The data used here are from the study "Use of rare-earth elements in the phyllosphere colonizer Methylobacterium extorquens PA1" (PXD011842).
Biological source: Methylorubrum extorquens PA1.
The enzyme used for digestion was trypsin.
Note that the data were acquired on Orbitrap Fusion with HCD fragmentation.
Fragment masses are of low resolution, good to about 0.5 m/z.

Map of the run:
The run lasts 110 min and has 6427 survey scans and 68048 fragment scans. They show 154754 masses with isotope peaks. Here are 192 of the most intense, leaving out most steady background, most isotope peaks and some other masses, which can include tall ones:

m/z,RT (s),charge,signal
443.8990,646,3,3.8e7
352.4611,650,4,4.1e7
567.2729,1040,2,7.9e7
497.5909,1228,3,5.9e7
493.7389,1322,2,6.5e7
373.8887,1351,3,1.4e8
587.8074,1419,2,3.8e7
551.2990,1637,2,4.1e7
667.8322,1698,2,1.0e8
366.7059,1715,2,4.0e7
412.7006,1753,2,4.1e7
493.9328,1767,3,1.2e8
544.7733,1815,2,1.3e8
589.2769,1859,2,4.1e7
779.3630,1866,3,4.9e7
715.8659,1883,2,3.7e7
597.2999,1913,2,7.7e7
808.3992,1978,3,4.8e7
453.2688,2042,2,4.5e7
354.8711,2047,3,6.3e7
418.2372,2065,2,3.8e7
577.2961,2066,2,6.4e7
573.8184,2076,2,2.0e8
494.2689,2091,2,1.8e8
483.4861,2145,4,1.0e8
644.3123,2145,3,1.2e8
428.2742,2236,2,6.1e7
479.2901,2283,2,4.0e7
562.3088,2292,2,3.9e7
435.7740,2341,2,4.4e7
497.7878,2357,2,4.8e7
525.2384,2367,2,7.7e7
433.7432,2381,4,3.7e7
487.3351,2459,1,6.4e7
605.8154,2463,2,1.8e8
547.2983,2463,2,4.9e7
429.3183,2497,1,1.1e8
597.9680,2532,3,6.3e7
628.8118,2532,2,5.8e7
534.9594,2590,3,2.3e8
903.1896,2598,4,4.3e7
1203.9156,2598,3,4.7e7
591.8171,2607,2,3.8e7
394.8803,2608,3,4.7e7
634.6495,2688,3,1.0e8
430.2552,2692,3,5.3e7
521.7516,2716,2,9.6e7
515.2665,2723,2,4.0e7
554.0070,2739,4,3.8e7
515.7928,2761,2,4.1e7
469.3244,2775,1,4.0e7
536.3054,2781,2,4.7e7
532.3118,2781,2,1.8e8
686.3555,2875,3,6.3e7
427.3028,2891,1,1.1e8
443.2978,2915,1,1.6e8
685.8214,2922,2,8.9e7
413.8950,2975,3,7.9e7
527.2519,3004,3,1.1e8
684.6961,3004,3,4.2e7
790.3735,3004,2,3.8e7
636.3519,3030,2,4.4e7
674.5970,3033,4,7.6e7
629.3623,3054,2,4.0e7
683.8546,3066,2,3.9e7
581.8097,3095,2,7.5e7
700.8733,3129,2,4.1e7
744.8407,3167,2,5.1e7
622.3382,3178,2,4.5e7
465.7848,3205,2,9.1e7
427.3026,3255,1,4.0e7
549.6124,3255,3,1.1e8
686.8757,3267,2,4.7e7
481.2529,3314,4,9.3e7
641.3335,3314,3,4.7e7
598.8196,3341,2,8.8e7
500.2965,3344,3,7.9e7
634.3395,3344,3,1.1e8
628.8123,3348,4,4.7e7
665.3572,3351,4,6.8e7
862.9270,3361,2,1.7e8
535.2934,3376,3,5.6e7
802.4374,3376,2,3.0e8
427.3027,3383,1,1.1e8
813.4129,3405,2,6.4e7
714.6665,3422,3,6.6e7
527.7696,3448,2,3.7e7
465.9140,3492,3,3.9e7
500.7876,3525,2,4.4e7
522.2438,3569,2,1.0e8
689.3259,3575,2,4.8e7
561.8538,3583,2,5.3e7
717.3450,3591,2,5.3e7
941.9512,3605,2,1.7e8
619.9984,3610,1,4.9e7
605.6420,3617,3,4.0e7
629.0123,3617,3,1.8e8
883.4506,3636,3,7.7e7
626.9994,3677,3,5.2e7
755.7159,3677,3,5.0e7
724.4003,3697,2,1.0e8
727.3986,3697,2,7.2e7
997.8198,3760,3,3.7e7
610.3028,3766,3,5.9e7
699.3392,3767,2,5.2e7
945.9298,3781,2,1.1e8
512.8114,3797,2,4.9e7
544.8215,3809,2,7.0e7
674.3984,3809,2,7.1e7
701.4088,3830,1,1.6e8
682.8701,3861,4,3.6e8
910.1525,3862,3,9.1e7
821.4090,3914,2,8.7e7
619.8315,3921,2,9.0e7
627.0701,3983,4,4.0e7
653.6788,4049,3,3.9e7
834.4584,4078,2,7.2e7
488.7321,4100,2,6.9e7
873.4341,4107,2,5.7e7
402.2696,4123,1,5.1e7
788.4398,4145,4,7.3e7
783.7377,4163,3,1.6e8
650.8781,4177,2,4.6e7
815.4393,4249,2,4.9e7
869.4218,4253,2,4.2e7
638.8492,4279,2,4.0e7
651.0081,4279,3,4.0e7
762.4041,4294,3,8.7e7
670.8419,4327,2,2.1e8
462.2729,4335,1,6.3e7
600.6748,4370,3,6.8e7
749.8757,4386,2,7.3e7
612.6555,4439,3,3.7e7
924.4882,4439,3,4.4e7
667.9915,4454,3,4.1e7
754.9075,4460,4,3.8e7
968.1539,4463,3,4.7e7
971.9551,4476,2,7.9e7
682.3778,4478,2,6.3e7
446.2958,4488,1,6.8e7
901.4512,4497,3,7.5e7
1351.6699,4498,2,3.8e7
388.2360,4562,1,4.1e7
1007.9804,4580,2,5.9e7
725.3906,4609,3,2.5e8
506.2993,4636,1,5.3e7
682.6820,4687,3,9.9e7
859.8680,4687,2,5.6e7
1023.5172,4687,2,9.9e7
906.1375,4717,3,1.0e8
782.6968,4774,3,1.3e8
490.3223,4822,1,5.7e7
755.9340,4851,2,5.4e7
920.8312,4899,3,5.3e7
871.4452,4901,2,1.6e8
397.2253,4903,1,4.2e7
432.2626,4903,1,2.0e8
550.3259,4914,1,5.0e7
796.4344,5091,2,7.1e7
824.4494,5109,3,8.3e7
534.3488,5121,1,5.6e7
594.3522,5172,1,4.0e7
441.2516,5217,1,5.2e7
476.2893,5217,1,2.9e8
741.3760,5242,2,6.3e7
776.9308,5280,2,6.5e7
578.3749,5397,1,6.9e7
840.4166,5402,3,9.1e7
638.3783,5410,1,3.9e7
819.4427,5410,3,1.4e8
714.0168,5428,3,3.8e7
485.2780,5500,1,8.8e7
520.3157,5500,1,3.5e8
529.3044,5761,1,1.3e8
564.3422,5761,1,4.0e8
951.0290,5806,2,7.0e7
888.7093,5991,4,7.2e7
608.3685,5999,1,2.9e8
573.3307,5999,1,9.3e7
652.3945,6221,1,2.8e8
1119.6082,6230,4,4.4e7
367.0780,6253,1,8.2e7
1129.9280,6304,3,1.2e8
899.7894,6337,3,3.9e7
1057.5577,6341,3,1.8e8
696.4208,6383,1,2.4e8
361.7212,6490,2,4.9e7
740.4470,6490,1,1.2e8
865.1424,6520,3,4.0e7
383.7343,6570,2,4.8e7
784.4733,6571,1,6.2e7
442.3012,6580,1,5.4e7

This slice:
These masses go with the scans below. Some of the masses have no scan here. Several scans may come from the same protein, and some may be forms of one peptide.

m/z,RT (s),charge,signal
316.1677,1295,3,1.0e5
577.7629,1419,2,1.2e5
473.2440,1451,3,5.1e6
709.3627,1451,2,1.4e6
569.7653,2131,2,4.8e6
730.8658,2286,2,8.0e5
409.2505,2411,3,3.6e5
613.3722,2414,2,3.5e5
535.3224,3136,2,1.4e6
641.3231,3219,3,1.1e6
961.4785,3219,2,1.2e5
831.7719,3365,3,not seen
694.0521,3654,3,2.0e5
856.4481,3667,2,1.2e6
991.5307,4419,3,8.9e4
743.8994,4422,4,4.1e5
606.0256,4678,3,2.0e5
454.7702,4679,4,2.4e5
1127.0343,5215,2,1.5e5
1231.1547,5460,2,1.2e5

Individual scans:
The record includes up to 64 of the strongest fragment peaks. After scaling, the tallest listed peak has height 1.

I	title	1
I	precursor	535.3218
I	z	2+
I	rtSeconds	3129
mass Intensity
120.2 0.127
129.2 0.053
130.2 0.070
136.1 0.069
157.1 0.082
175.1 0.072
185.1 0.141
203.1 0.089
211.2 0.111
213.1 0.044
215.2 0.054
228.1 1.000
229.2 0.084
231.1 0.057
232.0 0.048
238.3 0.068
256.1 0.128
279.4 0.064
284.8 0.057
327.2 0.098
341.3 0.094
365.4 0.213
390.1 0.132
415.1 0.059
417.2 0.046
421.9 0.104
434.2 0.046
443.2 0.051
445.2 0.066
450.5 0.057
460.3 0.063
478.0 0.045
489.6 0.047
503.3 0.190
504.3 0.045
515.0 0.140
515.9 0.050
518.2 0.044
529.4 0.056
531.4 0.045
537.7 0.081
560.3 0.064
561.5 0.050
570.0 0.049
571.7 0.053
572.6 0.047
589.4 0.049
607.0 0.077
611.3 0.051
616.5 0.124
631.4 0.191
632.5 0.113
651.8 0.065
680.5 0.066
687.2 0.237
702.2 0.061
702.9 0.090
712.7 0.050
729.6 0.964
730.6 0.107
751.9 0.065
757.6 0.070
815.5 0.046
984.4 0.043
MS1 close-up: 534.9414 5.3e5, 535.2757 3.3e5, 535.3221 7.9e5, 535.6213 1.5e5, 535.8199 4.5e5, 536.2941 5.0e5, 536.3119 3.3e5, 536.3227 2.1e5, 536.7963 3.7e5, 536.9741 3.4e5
Suggested sequence: LNIPATTALR
Estimated confidence: 0.99
Alternative assignments: -
Source protein: Urease subunit beta (ureB, B7KRY3, Methylorubrum extorquens)
Labelled peaks: 175.1: y1 | 460.3: y4 | 729.6: y7 | 365.4: y7²⁺ | 421.9: y8²⁺ | 228.1: b2 | 341.3: b3 | 157.1: y1-H2O | 211.2: b2-NH3 | 730.6: y7 13C

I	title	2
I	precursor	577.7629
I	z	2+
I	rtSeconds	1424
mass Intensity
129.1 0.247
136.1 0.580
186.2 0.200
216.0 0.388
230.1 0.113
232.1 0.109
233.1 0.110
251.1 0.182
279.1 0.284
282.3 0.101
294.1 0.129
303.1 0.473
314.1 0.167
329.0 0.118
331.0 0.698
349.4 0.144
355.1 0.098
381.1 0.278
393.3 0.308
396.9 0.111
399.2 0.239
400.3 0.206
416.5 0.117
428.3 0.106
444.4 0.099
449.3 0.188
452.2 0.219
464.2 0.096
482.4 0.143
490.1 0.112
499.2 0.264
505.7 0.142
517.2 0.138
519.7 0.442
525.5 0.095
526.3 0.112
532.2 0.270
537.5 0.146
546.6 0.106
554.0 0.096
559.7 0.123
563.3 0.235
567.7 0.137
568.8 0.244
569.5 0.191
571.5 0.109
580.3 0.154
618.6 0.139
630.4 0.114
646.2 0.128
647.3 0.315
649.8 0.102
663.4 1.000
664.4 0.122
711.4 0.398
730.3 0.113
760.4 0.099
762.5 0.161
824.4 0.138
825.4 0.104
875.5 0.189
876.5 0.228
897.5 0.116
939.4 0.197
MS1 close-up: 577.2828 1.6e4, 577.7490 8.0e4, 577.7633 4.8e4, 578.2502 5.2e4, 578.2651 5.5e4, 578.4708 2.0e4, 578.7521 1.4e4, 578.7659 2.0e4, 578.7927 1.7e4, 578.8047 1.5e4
Suggested sequence: TNDLMQASM[Oxidation]K
Estimated confidence: 0.99
Alternative assignments: -
Source protein: Chaperone protein DnaK (dnaK, A9W6R7, Methylorubrum extorquens)
Labelled peaks: 294.1: y2 | 381.1: y3 | 452.2: y4 | 580.3: y5 | 711.4: y6 | 824.4: y7 | 939.4: y8 | 216.0: b2 | 331.0: b3 | 314.1: b3-NH3 | 303.1: a3 | 568.8: precursor-H2O²⁺

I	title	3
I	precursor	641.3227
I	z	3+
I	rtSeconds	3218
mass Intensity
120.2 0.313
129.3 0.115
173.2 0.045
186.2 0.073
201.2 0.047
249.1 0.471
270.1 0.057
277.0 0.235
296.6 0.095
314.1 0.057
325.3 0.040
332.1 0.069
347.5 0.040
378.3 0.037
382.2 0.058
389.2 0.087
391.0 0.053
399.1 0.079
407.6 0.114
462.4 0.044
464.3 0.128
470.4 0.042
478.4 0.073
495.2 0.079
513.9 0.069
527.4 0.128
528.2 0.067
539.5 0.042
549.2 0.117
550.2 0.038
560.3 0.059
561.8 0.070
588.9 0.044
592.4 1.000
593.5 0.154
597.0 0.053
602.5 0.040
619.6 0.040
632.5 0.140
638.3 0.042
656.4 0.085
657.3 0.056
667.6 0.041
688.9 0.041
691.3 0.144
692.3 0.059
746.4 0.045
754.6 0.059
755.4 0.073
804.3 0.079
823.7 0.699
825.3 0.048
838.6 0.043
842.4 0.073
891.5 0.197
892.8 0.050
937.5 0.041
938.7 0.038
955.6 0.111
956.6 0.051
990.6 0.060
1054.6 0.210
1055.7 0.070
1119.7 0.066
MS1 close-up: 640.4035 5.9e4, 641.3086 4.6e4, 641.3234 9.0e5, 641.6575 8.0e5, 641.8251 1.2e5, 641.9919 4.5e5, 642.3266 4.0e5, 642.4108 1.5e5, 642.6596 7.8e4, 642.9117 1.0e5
Suggested sequence: FEPGDEKEVSLVPYQGK
Estimated confidence: 0.99
Alternative assignments: -
Source protein: Urease subunit beta (ureB, B7KRY3, Methylorubrum extorquens)
Labelled peaks: 332.1: y3 | 495.2: y4 | 592.4: y5 | 296.6: y5²⁺ | 691.3: y6 | 804.3: y7 | 891.5: y8 | 990.6: y9 | 1119.7: y10 | 688.9: y12²⁺ | 746.4: y13²⁺ | 823.7: y15²⁺ | 549.2: y15³⁺ | 277.0: b2 | 314.1: y3-H2O | 249.1: a2 | 120.2: imm F | 593.5: y5 13C | 692.3: y6 13C

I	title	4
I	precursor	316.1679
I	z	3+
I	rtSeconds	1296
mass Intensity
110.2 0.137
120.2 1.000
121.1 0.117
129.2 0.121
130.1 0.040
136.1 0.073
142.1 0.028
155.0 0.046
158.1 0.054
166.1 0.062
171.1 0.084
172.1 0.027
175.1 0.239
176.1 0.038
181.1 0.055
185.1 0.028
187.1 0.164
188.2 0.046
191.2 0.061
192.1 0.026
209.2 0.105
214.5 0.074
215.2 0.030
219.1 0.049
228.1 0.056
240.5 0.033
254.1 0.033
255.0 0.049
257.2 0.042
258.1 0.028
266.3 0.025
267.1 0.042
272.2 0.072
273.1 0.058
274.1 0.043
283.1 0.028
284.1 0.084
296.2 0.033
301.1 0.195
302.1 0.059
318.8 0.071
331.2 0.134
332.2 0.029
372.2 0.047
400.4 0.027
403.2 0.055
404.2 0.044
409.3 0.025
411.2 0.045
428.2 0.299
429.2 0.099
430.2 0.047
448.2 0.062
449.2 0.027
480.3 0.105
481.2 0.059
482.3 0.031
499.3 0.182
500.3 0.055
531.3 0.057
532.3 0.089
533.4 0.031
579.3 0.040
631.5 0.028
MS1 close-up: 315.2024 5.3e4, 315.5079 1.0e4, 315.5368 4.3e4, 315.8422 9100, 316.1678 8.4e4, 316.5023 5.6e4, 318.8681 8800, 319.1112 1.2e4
Suggested sequence: FYHAPGVR
Estimated confidence: 0.99
Alternative assignments: -
Source protein: Ribosomal protein L11 methyltransferase (prmA, A0AAX3WGF6, Methylorubrum extorquens)
Labelled peaks: 175.1: y1 | 331.2: y3 | 428.2: y4 | 499.3: y5 | 448.2: b3 | 283.1: a2 | 120.2: imm F | 136.1: imm Y | 429.2: y4 13C | 500.3: y5 13C

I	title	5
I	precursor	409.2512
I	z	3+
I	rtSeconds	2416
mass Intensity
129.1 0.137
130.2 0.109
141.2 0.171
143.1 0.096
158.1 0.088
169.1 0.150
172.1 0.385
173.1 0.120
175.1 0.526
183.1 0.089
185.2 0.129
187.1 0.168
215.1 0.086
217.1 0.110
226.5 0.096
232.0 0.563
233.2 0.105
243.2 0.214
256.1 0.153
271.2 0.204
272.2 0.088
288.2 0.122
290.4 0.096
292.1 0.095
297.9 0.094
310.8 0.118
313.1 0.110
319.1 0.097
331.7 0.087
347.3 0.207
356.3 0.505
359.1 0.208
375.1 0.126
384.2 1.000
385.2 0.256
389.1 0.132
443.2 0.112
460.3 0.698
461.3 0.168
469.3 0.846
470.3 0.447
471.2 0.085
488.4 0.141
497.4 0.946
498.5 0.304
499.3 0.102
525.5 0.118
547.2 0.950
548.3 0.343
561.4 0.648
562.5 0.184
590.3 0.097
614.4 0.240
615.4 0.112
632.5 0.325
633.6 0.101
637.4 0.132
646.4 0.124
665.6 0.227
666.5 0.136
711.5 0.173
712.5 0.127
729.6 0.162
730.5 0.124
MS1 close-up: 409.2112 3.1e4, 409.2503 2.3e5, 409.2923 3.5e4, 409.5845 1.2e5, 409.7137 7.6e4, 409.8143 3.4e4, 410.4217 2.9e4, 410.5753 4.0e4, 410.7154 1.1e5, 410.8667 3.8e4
Compared with scan 1, this peptide measures about 156.10 Da heavier. The peaks in common include scan 1's y1 and y4. Moved by the same mass: scan 1's b3 to 497.4 (b4 here).
Suggested sequence: RLNIPATTALR
Estimated confidence: 0.99
Alternative assignments: -
Source protein: Urease subunit beta (ureB, B7KRY3, Methylorubrum extorquens)
Labelled peaks: 175.1: y1 | 288.2: y2 | 359.1: y3 | 460.3: y4 | 561.4: y5 | 632.5: y6 | 497.4: b4 | 297.9: b5²⁺ | 129.1: a1 | 356.3: a3 | 384.2: b3 or b7²⁺ | 461.3: y4 13C | 498.5: b4 13C | 562.5: y5 13C | 633.6: y6 13C

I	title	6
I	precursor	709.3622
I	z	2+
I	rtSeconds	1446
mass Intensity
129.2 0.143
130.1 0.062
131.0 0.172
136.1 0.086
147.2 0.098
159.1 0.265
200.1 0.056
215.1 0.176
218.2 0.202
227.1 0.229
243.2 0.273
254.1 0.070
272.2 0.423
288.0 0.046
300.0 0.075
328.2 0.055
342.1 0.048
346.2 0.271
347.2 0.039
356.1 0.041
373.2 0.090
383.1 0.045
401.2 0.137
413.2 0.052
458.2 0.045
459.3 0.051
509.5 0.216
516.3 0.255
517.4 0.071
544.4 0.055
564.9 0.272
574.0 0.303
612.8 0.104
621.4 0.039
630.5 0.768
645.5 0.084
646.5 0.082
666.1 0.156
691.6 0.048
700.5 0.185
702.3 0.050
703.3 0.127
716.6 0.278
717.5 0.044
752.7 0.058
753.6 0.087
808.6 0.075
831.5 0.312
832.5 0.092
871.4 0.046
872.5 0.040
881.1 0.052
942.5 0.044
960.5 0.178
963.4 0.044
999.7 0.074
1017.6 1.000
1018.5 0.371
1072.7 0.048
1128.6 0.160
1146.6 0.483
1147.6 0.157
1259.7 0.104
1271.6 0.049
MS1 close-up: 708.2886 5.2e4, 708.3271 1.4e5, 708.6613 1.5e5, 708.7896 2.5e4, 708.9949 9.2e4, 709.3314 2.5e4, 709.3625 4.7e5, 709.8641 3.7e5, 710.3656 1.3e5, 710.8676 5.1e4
Suggested sequence: SALEGEDAEGIKAK
Estimated confidence: 0.99
Alternative assignments: -
Source protein: Chaperone protein DnaK (dnaK, A9W6R7, Methylorubrum extorquens)
Labelled peaks: 147.2: y1 | 218.2: y2 | 346.2: y3 | 459.3: y4 | 516.3: y5 | 645.5: y6 | 716.6: y7 | 831.5: y8 | 960.5: y9 | 1017.6: y10 | 509.5: y10²⁺ | 1146.6: y11 | 574.0: y11²⁺ | 1259.7: y12 | 630.5: y12²⁺ | 666.1: y13²⁺ | 159.1: b2 | 272.2: b3 | 401.2: b4 | 458.2: b5 | 702.3: b7 | 1271.6: b13 | 129.2: y1-H2O | 200.1: y2-H2O | 328.2: y3-H2O | 942.5: y9-H2O | 999.7: y10-H2O | 1128.6: y11-H2O | 564.9: y11-H2O²⁺ | 621.4: y12-H2O²⁺ | 254.1: b3-H2O | 383.1: b4-H2O | 131.0: a2 | 373.2: a4 | 700.5: precursor-H2O²⁺ | 517.4: y5 13C | 717.5: y7 13C | 832.5: y8 13C | 1018.5: y10 13C | 1147.6: y11 13C

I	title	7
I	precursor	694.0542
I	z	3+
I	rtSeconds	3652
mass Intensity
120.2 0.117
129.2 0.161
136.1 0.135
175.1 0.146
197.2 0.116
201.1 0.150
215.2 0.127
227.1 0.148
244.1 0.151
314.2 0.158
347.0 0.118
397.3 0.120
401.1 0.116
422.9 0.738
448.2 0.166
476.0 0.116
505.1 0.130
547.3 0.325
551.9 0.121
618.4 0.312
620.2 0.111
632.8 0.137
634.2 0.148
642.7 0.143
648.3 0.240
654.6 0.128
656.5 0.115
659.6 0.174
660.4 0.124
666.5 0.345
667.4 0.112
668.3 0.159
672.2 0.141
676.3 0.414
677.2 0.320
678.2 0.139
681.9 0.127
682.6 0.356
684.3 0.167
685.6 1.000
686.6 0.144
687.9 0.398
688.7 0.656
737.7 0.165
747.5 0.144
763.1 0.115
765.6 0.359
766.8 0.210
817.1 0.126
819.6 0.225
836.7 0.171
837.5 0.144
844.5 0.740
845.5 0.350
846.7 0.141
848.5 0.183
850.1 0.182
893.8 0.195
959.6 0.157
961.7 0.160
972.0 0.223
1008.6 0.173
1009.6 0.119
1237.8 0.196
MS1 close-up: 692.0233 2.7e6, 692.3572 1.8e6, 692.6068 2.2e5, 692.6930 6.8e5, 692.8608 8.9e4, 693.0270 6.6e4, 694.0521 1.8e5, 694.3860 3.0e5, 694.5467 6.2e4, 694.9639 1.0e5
Suggested sequence: VLRTPVVAGDLDPEAVTTAR
Estimated confidence: 0.99
Alternative assignments: -
Source protein: Ribosomal protein L11 methyltransferase (prmA, A0AAX3WGF6, Methylorubrum extorquens)
Labelled peaks: 175.1: y1 | 448.2: y4 | 547.3: y5 | 618.4: y6 | 844.5: y8 | 422.9: y8²⁺ | 959.6: y9 | 666.5: b6 | 765.6: b7 | 836.7: b8 | 1008.6: b10 | 505.1: b10²⁺ | 817.1: b16²⁺ | 819.6: b8-NH3 | 747.5: y7 or b7-H2O | 766.8: b7 13C | 845.5: y8 13C | 1009.6: b10 13C

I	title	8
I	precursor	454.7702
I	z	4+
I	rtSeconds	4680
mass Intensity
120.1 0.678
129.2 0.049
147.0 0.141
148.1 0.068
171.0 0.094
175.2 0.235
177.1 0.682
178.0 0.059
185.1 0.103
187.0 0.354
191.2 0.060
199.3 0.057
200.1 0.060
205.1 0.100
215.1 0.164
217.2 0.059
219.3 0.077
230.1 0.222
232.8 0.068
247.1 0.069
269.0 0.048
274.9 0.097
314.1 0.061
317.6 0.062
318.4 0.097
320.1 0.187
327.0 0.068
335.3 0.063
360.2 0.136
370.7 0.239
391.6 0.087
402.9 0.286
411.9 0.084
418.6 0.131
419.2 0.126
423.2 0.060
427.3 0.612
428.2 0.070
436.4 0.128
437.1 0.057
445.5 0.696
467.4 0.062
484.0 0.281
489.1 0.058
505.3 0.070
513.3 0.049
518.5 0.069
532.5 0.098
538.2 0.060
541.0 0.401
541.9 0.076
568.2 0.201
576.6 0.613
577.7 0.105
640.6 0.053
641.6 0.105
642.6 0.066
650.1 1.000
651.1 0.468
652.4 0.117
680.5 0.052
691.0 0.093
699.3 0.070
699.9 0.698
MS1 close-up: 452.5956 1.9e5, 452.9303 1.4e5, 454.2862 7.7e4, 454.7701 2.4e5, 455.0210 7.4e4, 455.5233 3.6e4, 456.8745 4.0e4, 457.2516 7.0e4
Suggested sequence: GFDVVFANILARPLKR
Estimated confidence: 0.99
Alternative assignments: -
Source protein: Ribosomal protein L11 methyltransferase (prmA, A0AAX3WGF6, Methylorubrum extorquens)
Labelled peaks: 175.2: y1 | 513.3: y4 | 427.3: y7²⁺ | 484.0: y8²⁺ | 541.0: y9²⁺ | 576.6: y10²⁺ | 650.1: y11²⁺ | 699.9: y12²⁺ | 205.1: b2 | 320.1: b3 | 419.2: b4 | 187.0: b2-H2O | 177.1: a2 | 652.4: b12²⁺ or y5-NH3 | 120.1: imm F

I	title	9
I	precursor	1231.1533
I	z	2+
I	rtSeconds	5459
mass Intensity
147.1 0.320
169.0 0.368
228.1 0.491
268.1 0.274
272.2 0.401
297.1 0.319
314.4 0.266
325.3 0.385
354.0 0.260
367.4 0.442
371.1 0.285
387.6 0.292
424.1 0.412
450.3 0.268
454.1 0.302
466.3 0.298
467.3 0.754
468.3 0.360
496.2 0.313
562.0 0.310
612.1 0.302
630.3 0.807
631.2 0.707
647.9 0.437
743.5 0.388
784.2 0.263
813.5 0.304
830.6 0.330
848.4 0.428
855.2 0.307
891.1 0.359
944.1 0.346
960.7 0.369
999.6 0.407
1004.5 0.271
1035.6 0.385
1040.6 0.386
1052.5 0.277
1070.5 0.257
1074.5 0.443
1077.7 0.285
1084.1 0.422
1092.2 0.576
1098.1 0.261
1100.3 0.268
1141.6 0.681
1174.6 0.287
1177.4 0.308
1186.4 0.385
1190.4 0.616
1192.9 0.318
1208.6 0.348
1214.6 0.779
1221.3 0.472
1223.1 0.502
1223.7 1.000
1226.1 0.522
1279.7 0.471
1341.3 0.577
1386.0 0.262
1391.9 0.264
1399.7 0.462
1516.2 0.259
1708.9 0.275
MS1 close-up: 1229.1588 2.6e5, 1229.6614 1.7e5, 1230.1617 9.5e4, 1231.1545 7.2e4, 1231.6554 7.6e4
Suggested sequence: APVGGIIFGSGDIEINAGYPTTAIK
Estimated confidence: 0.90
Alternative assignments: -
Source protein: Urease subunit beta (ureB, B7KRY3, Methylorubrum extorquens)
Labelled peaks: 147.1: y1 | 630.3: y6 | 1035.6: y10 | 1040.6: y20²⁺ | 169.0: b2 | 268.1: b3 | 325.3: b4 | 354.0: a5

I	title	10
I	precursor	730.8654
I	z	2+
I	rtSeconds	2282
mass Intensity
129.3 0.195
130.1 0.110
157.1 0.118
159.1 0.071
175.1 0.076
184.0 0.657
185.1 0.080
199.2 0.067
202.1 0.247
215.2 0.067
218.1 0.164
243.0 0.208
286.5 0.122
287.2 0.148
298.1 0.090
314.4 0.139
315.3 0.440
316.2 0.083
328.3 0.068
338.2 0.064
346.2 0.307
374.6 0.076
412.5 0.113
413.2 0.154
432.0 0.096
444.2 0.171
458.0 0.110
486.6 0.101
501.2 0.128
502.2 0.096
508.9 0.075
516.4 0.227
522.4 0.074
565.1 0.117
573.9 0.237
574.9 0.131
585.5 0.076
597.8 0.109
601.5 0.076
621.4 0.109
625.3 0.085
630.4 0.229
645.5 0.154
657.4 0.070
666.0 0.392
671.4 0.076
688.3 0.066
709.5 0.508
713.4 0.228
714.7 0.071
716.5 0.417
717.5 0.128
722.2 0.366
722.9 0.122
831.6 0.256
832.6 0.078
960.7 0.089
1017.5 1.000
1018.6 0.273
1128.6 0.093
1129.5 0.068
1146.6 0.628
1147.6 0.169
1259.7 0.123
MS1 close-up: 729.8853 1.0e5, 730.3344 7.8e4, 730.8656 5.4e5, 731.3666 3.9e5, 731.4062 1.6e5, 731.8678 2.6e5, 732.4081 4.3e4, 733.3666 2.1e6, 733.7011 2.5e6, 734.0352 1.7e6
Compared with scan 6, this peptide measures about 43.01 Da heavier. Recurring here: scan 6's y6, y7, y8, y10, y11, y11²⁺, y12 and y13²⁺. Shifted by that mass: that scan's b2 to 202.1, b3 to 315.3, b4 to 444.2, b5 to 501.2.
Suggested sequence: [Carbamyl]-SALEGEDAEGIKAK
Estimated confidence: 0.90
Alternative assignments: -
Source protein: Chaperone protein DnaK (dnaK, A9W6R7, Methylorubrum extorquens)
Labelled peaks: 218.1: y2 | 346.2: y3 | 516.4: y5 | 645.5: y6 | 716.5: y7 | 831.6: y8 | 1017.5: y10 | 1146.6: y11 | 573.9: y11²⁺ | 1259.7: y12 | 666.0: y13²⁺ | 202.1: b2 | 315.3: b3 | 444.2: b4 | 501.2: b5 | 328.3: y3-H2O | 1128.6: y11-H2O | 184.0: b2-H2O | 287.2: a3 | 630.4: b6 or y12²⁺ | 722.2: precursor-H2O²⁺ | 717.5: y7 13C | 832.6: y8 13C | 1018.6: y10 13C | 1147.6: y11 13C

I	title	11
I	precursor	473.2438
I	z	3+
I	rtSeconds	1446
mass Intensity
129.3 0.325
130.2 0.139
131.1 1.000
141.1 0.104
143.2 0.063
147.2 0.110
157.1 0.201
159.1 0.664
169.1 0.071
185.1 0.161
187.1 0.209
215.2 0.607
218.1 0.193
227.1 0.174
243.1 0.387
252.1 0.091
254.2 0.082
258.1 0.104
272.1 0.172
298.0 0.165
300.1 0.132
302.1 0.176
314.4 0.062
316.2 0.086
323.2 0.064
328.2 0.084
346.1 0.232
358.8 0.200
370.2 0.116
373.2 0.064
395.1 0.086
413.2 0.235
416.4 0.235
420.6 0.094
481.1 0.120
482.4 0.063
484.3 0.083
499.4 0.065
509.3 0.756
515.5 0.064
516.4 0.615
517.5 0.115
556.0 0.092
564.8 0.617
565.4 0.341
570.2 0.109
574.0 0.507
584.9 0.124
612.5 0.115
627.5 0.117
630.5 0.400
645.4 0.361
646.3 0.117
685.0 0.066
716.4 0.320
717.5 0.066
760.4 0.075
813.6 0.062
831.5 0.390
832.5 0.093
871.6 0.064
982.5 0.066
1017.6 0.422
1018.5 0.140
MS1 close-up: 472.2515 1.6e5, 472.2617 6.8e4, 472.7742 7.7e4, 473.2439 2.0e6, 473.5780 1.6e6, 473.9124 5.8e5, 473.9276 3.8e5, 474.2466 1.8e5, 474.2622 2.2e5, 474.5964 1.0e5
The same neutral mass as scan 6, in a different charge state and at about the same time. Recurring here: that scan's y5, y6, y7, y8, y10, y10²⁺, y11²⁺ and y12²⁺.
Suggested sequence: SALEGEDAEGIKAK
Estimated confidence: 0.99
Alternative assignments: -
Source protein: Chaperone protein DnaK (dnaK, A9W6R7, Methylorubrum extorquens)
Labelled peaks: 147.2: y1 | 218.1: y2 | 346.1: y3 | 516.4: y5 | 645.4: y6 | 323.2: y6²⁺ | 716.4: y7 | 358.8: y7²⁺ | 831.5: y8 | 416.4: y8²⁺ | 481.1: y9²⁺ | 1017.6: y10 | 509.3: y10²⁺ | 574.0: y11²⁺ | 630.5: y12²⁺ | 159.1: b2 | 272.1: b3 | 328.2: y3-H2O | 499.4: y5-NH3 | 813.6: y8-H2O | 141.1: b2-H2O | 254.2: b3-H2O | 131.1: a2 | 373.2: a4 | 627.5: b13-H2O²⁺ or y6-H2O | 517.5: y5 13C | 646.3: y6 13C | 717.5: y7 13C | 832.5: y8 13C | 1018.5: y10 13C

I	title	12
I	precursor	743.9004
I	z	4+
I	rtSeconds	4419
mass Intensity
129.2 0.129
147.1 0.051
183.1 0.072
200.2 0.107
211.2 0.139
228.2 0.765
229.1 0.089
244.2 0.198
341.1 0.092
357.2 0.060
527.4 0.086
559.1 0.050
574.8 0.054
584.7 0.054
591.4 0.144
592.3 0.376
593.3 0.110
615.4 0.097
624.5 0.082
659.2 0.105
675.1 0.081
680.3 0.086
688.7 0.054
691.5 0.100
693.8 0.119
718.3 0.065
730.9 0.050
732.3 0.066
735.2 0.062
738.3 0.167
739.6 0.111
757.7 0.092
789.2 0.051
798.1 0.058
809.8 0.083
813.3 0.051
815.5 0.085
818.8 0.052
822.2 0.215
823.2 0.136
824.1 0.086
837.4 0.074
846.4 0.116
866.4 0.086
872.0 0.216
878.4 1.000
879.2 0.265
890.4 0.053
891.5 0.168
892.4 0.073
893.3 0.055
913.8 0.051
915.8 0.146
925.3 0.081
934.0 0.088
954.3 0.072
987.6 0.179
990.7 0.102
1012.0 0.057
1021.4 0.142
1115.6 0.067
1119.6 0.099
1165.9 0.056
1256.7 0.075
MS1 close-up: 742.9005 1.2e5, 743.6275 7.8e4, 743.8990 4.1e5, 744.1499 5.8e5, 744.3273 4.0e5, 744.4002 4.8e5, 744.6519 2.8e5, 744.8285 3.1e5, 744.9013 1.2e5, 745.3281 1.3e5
Compared with scan 3, this peptide measures about 1050.63 Da heavier. The peaks in common include that scan's y5, y6, y8, y9 and y10.
Suggested sequence: LNIPATTALRFEPGDEKEVSLVPYQGK
Estimated confidence: 0.99
Alternative assignments: -
Source protein: Urease subunit beta (ureB, B7KRY3, Methylorubrum extorquens)
Labelled peaks: 147.1: y1 | 592.3: y5 | 691.5: y6 | 891.5: y8 | 990.7: y9 | 1119.6: y10 | 624.5: y11²⁺ | 693.8: y18³⁺ | 822.2: y22³⁺ | 878.4: y24³⁺ | 915.8: y25³⁺ | 228.2: b2 | 341.1: b3 | 129.2: y1-H2O | 211.2: b2-NH3 | 200.2: a2 | 593.3: y5 13C | 892.4: y8 13C

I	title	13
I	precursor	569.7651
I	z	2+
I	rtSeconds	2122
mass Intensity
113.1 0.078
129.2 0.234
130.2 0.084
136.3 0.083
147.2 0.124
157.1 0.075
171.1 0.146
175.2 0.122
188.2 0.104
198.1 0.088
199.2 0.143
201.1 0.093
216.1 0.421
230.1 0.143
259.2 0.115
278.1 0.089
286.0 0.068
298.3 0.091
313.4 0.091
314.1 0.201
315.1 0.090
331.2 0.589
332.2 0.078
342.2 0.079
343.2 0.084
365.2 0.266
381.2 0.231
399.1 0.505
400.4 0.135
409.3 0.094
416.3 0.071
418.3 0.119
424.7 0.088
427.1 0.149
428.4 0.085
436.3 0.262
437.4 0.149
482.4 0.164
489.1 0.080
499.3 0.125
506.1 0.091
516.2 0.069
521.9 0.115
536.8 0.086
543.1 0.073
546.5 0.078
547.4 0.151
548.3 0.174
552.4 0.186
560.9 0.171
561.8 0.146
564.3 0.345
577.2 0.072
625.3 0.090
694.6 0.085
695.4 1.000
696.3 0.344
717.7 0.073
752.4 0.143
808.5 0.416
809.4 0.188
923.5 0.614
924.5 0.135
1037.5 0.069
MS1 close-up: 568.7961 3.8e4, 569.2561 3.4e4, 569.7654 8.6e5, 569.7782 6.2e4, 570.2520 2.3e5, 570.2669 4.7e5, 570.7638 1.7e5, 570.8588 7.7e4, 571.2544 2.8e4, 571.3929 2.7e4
Against scan 2, this peptide measures about 16.00 Da lighter. Recurring here: scan 2's b2 and b3. Shifted by that mass: scan 2's y2 to 278.1, y3 to 365.2, y4 to 436.3, y5 to 564.3, y6 to 695.4.
Suggested sequence: TNDLMQASMK
Estimated confidence: 0.99
Alternative assignments: -
Source protein: Chaperone protein DnaK (dnaK, A9W6R7, Methylorubrum extorquens)
Labelled peaks: 147.2: y1 | 278.1: y2 | 365.2: y3 | 436.3: y4 | 564.3: y5 | 695.4: y6 | 808.5: y7 | 923.5: y8 | 1037.5: y9 | 216.1: b2 | 331.2: b3 | 129.2: y1-H2O | 198.1: b2-H2O | 199.2: b2-NH3 | 314.1: b3-NH3 | 188.2: a2 | 416.3: a4 | 560.9: precursor-H2O²⁺ | 696.3: y6 13C | 809.4: y7 13C | 924.5: y8 13C

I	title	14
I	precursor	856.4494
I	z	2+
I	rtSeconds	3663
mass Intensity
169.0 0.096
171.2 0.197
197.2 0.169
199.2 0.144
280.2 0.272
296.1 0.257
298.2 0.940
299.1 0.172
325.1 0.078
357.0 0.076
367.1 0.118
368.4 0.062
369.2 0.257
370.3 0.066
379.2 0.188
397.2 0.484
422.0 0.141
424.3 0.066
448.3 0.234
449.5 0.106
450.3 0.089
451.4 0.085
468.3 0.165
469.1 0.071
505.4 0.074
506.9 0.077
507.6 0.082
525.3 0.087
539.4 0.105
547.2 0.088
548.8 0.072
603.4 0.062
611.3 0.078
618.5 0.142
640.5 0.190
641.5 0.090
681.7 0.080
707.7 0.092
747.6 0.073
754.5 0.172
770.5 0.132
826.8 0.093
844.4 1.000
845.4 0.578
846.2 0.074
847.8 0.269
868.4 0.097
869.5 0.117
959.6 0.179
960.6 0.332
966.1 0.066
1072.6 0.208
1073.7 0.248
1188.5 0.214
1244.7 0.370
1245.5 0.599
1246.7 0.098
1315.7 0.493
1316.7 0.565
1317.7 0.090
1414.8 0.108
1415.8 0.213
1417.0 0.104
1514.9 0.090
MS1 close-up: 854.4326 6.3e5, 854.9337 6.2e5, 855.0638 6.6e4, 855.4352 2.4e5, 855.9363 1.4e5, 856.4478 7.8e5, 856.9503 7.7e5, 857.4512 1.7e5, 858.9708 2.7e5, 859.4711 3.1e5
Against scan 7, the neutral mass is about 368.26 Da lighter. Recurring here: that scan's y4, y5, y6, y8 and y9. Shifted by that mass: that scan's b6 to 298.2 (b3 here), b7 to 397.2 (b4 here), b8 to 468.3 (b5 here), b10 to 640.5 (b7 here).
Suggested sequence: TPVVAGDLDPEAVTTAR
Estimated confidence: 0.99
Alternative assignments: -
Source protein: Ribosomal protein L11 methyltransferase (prmA, A0AAX3WGF6, Methylorubrum extorquens)
Labelled peaks: 448.3: y4 | 547.2: y5 | 618.5: y6 | 747.6: y7 | 844.4: y8 | 959.6: y9 | 1072.6: y10 | 1244.7: y12 | 1315.7: y13 | 1414.8: y14 | 199.2: b2 | 298.2: b3 | 397.2: b4 | 468.3: b5 | 525.3: b6 | 640.5: b7 | 868.4: b9 | 280.2: b3-H2O | 379.2: b4-H2O | 171.2: a2 | 369.2: a4 | 847.8: precursor-H2O²⁺ | 469.1: b5 13C | 641.5: b7 13C | 845.4: y8 13C

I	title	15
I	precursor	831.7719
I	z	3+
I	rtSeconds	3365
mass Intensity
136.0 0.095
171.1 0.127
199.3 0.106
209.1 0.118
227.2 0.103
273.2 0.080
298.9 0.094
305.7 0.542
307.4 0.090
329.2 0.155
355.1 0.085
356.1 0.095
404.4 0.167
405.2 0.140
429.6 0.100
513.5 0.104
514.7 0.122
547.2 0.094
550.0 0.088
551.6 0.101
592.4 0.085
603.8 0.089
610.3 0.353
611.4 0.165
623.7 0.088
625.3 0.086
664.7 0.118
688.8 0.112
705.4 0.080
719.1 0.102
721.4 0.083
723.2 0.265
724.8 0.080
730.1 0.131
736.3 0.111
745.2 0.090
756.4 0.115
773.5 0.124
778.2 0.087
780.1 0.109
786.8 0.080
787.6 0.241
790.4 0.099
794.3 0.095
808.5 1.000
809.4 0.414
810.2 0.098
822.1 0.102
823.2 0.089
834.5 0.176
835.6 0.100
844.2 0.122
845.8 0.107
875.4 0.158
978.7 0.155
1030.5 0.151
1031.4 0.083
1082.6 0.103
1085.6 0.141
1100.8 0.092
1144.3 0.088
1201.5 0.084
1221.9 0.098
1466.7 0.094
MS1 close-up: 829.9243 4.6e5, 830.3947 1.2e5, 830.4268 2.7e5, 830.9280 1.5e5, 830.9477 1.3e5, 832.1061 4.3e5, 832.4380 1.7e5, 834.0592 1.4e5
Suggested sequence: PETKPAPLPPATEDAGLPTPPSPGR
Estimated confidence: 0.99
Alternative assignments: -
Source protein: Uncharacterized protein (KEC54_23860, A0A2N9AKB2, Methylorubrum extorquens)
Labelled peaks: 329.2: y3 | 610.3: y6 | 305.7: y6²⁺ | 808.5: y8 | 978.7: y10 | 227.2: b2 | 721.4: b7 | 834.5: b8 | 514.7: b10²⁺ | 786.8: b16²⁺ | 790.4: y8-H2O | 1082.6: b11-NH3 | 1030.5: b21-H2O²⁺ | 611.4: y6 13C | 809.4: y8 13C | 835.6: b8 13C

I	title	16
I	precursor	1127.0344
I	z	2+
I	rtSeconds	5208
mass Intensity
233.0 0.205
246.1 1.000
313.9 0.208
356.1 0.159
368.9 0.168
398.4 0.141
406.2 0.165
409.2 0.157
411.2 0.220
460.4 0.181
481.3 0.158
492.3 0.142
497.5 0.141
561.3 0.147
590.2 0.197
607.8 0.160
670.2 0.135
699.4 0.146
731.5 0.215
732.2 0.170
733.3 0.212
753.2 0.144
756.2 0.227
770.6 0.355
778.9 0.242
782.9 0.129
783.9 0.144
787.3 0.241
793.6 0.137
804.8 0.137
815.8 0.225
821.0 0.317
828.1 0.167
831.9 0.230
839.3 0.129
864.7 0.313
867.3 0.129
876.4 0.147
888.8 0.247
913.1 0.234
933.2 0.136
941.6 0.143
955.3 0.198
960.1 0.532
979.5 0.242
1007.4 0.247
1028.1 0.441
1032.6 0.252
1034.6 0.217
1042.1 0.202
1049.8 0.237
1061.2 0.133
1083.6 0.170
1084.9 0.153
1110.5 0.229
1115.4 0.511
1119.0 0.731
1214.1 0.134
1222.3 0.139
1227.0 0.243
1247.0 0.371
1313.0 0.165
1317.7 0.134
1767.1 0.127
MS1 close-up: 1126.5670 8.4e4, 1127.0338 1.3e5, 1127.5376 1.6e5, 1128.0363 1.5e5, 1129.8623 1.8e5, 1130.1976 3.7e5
Suggested sequence: unknown

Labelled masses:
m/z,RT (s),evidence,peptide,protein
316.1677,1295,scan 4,FYHAPGVR,prmA
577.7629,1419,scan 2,TNDLMQASM[Oxidation]K,dnaK
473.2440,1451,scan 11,SALEGEDAEGIKAK,dnaK
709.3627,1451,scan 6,SALEGEDAEGIKAK,dnaK
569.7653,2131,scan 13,TNDLMQASMK,dnaK
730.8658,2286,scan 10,[Carbamyl]-SALEGEDAEGIKAK,dnaK
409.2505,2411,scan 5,RLNIPATTALR,ureB
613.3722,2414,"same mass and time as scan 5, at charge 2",RLNIPATTALR,ureB
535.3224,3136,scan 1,LNIPATTALR,ureB
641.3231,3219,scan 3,FEPGDEKEVSLVPYQGK,ureB
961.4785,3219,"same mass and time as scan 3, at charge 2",FEPGDEKEVSLVPYQGK,ureB
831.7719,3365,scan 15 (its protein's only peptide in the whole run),PETKPAPLPPATEDAGLPTPPSPGR,Uncharacterized protein (A0A2N9AKB2) (rests on one peptide)
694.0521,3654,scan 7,VLRTPVVAGDLDPEAVTTAR,prmA
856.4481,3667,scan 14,TPVVAGDLDPEAVTTAR,prmA
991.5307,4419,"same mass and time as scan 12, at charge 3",LNIPATTALRFEPGDEKEVSLVPYQGK,ureB
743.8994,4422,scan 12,LNIPATTALRFEPGDEKEVSLVPYQGK,ureB
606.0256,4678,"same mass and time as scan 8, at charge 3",GFDVVFANILARPLKR,prmA
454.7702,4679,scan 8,GFDVVFANILARPLKR,prmA
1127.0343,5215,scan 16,not assigned,-
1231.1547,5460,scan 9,APVGGIIFGSGDIEINAGYPTTAIK,ureB

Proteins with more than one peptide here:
- Scans 1, 3, 5, 9 and 12: 5 peptides of Urease subunit beta (ureB, B7KRY3, Methylorubrum extorquens). These scans cover residues 8-32 and 67-94 of its 136 residues.
- Scans 2, 6, 10, 11 and 13: 2 peptides of Chaperone protein DnaK (dnaK, A9W6R7, Methylorubrum extorquens). These scans cover residues 569-592 of its 639 residues.
- Scans 4, 7, 8 and 14: 4 peptides of Ribosomal protein L11 methyltransferase (prmA, A0AAX3WGF6, Methylorubrum extorquens). These scans cover residues 178-197, 211-218 and 227-242 of its 305 residues.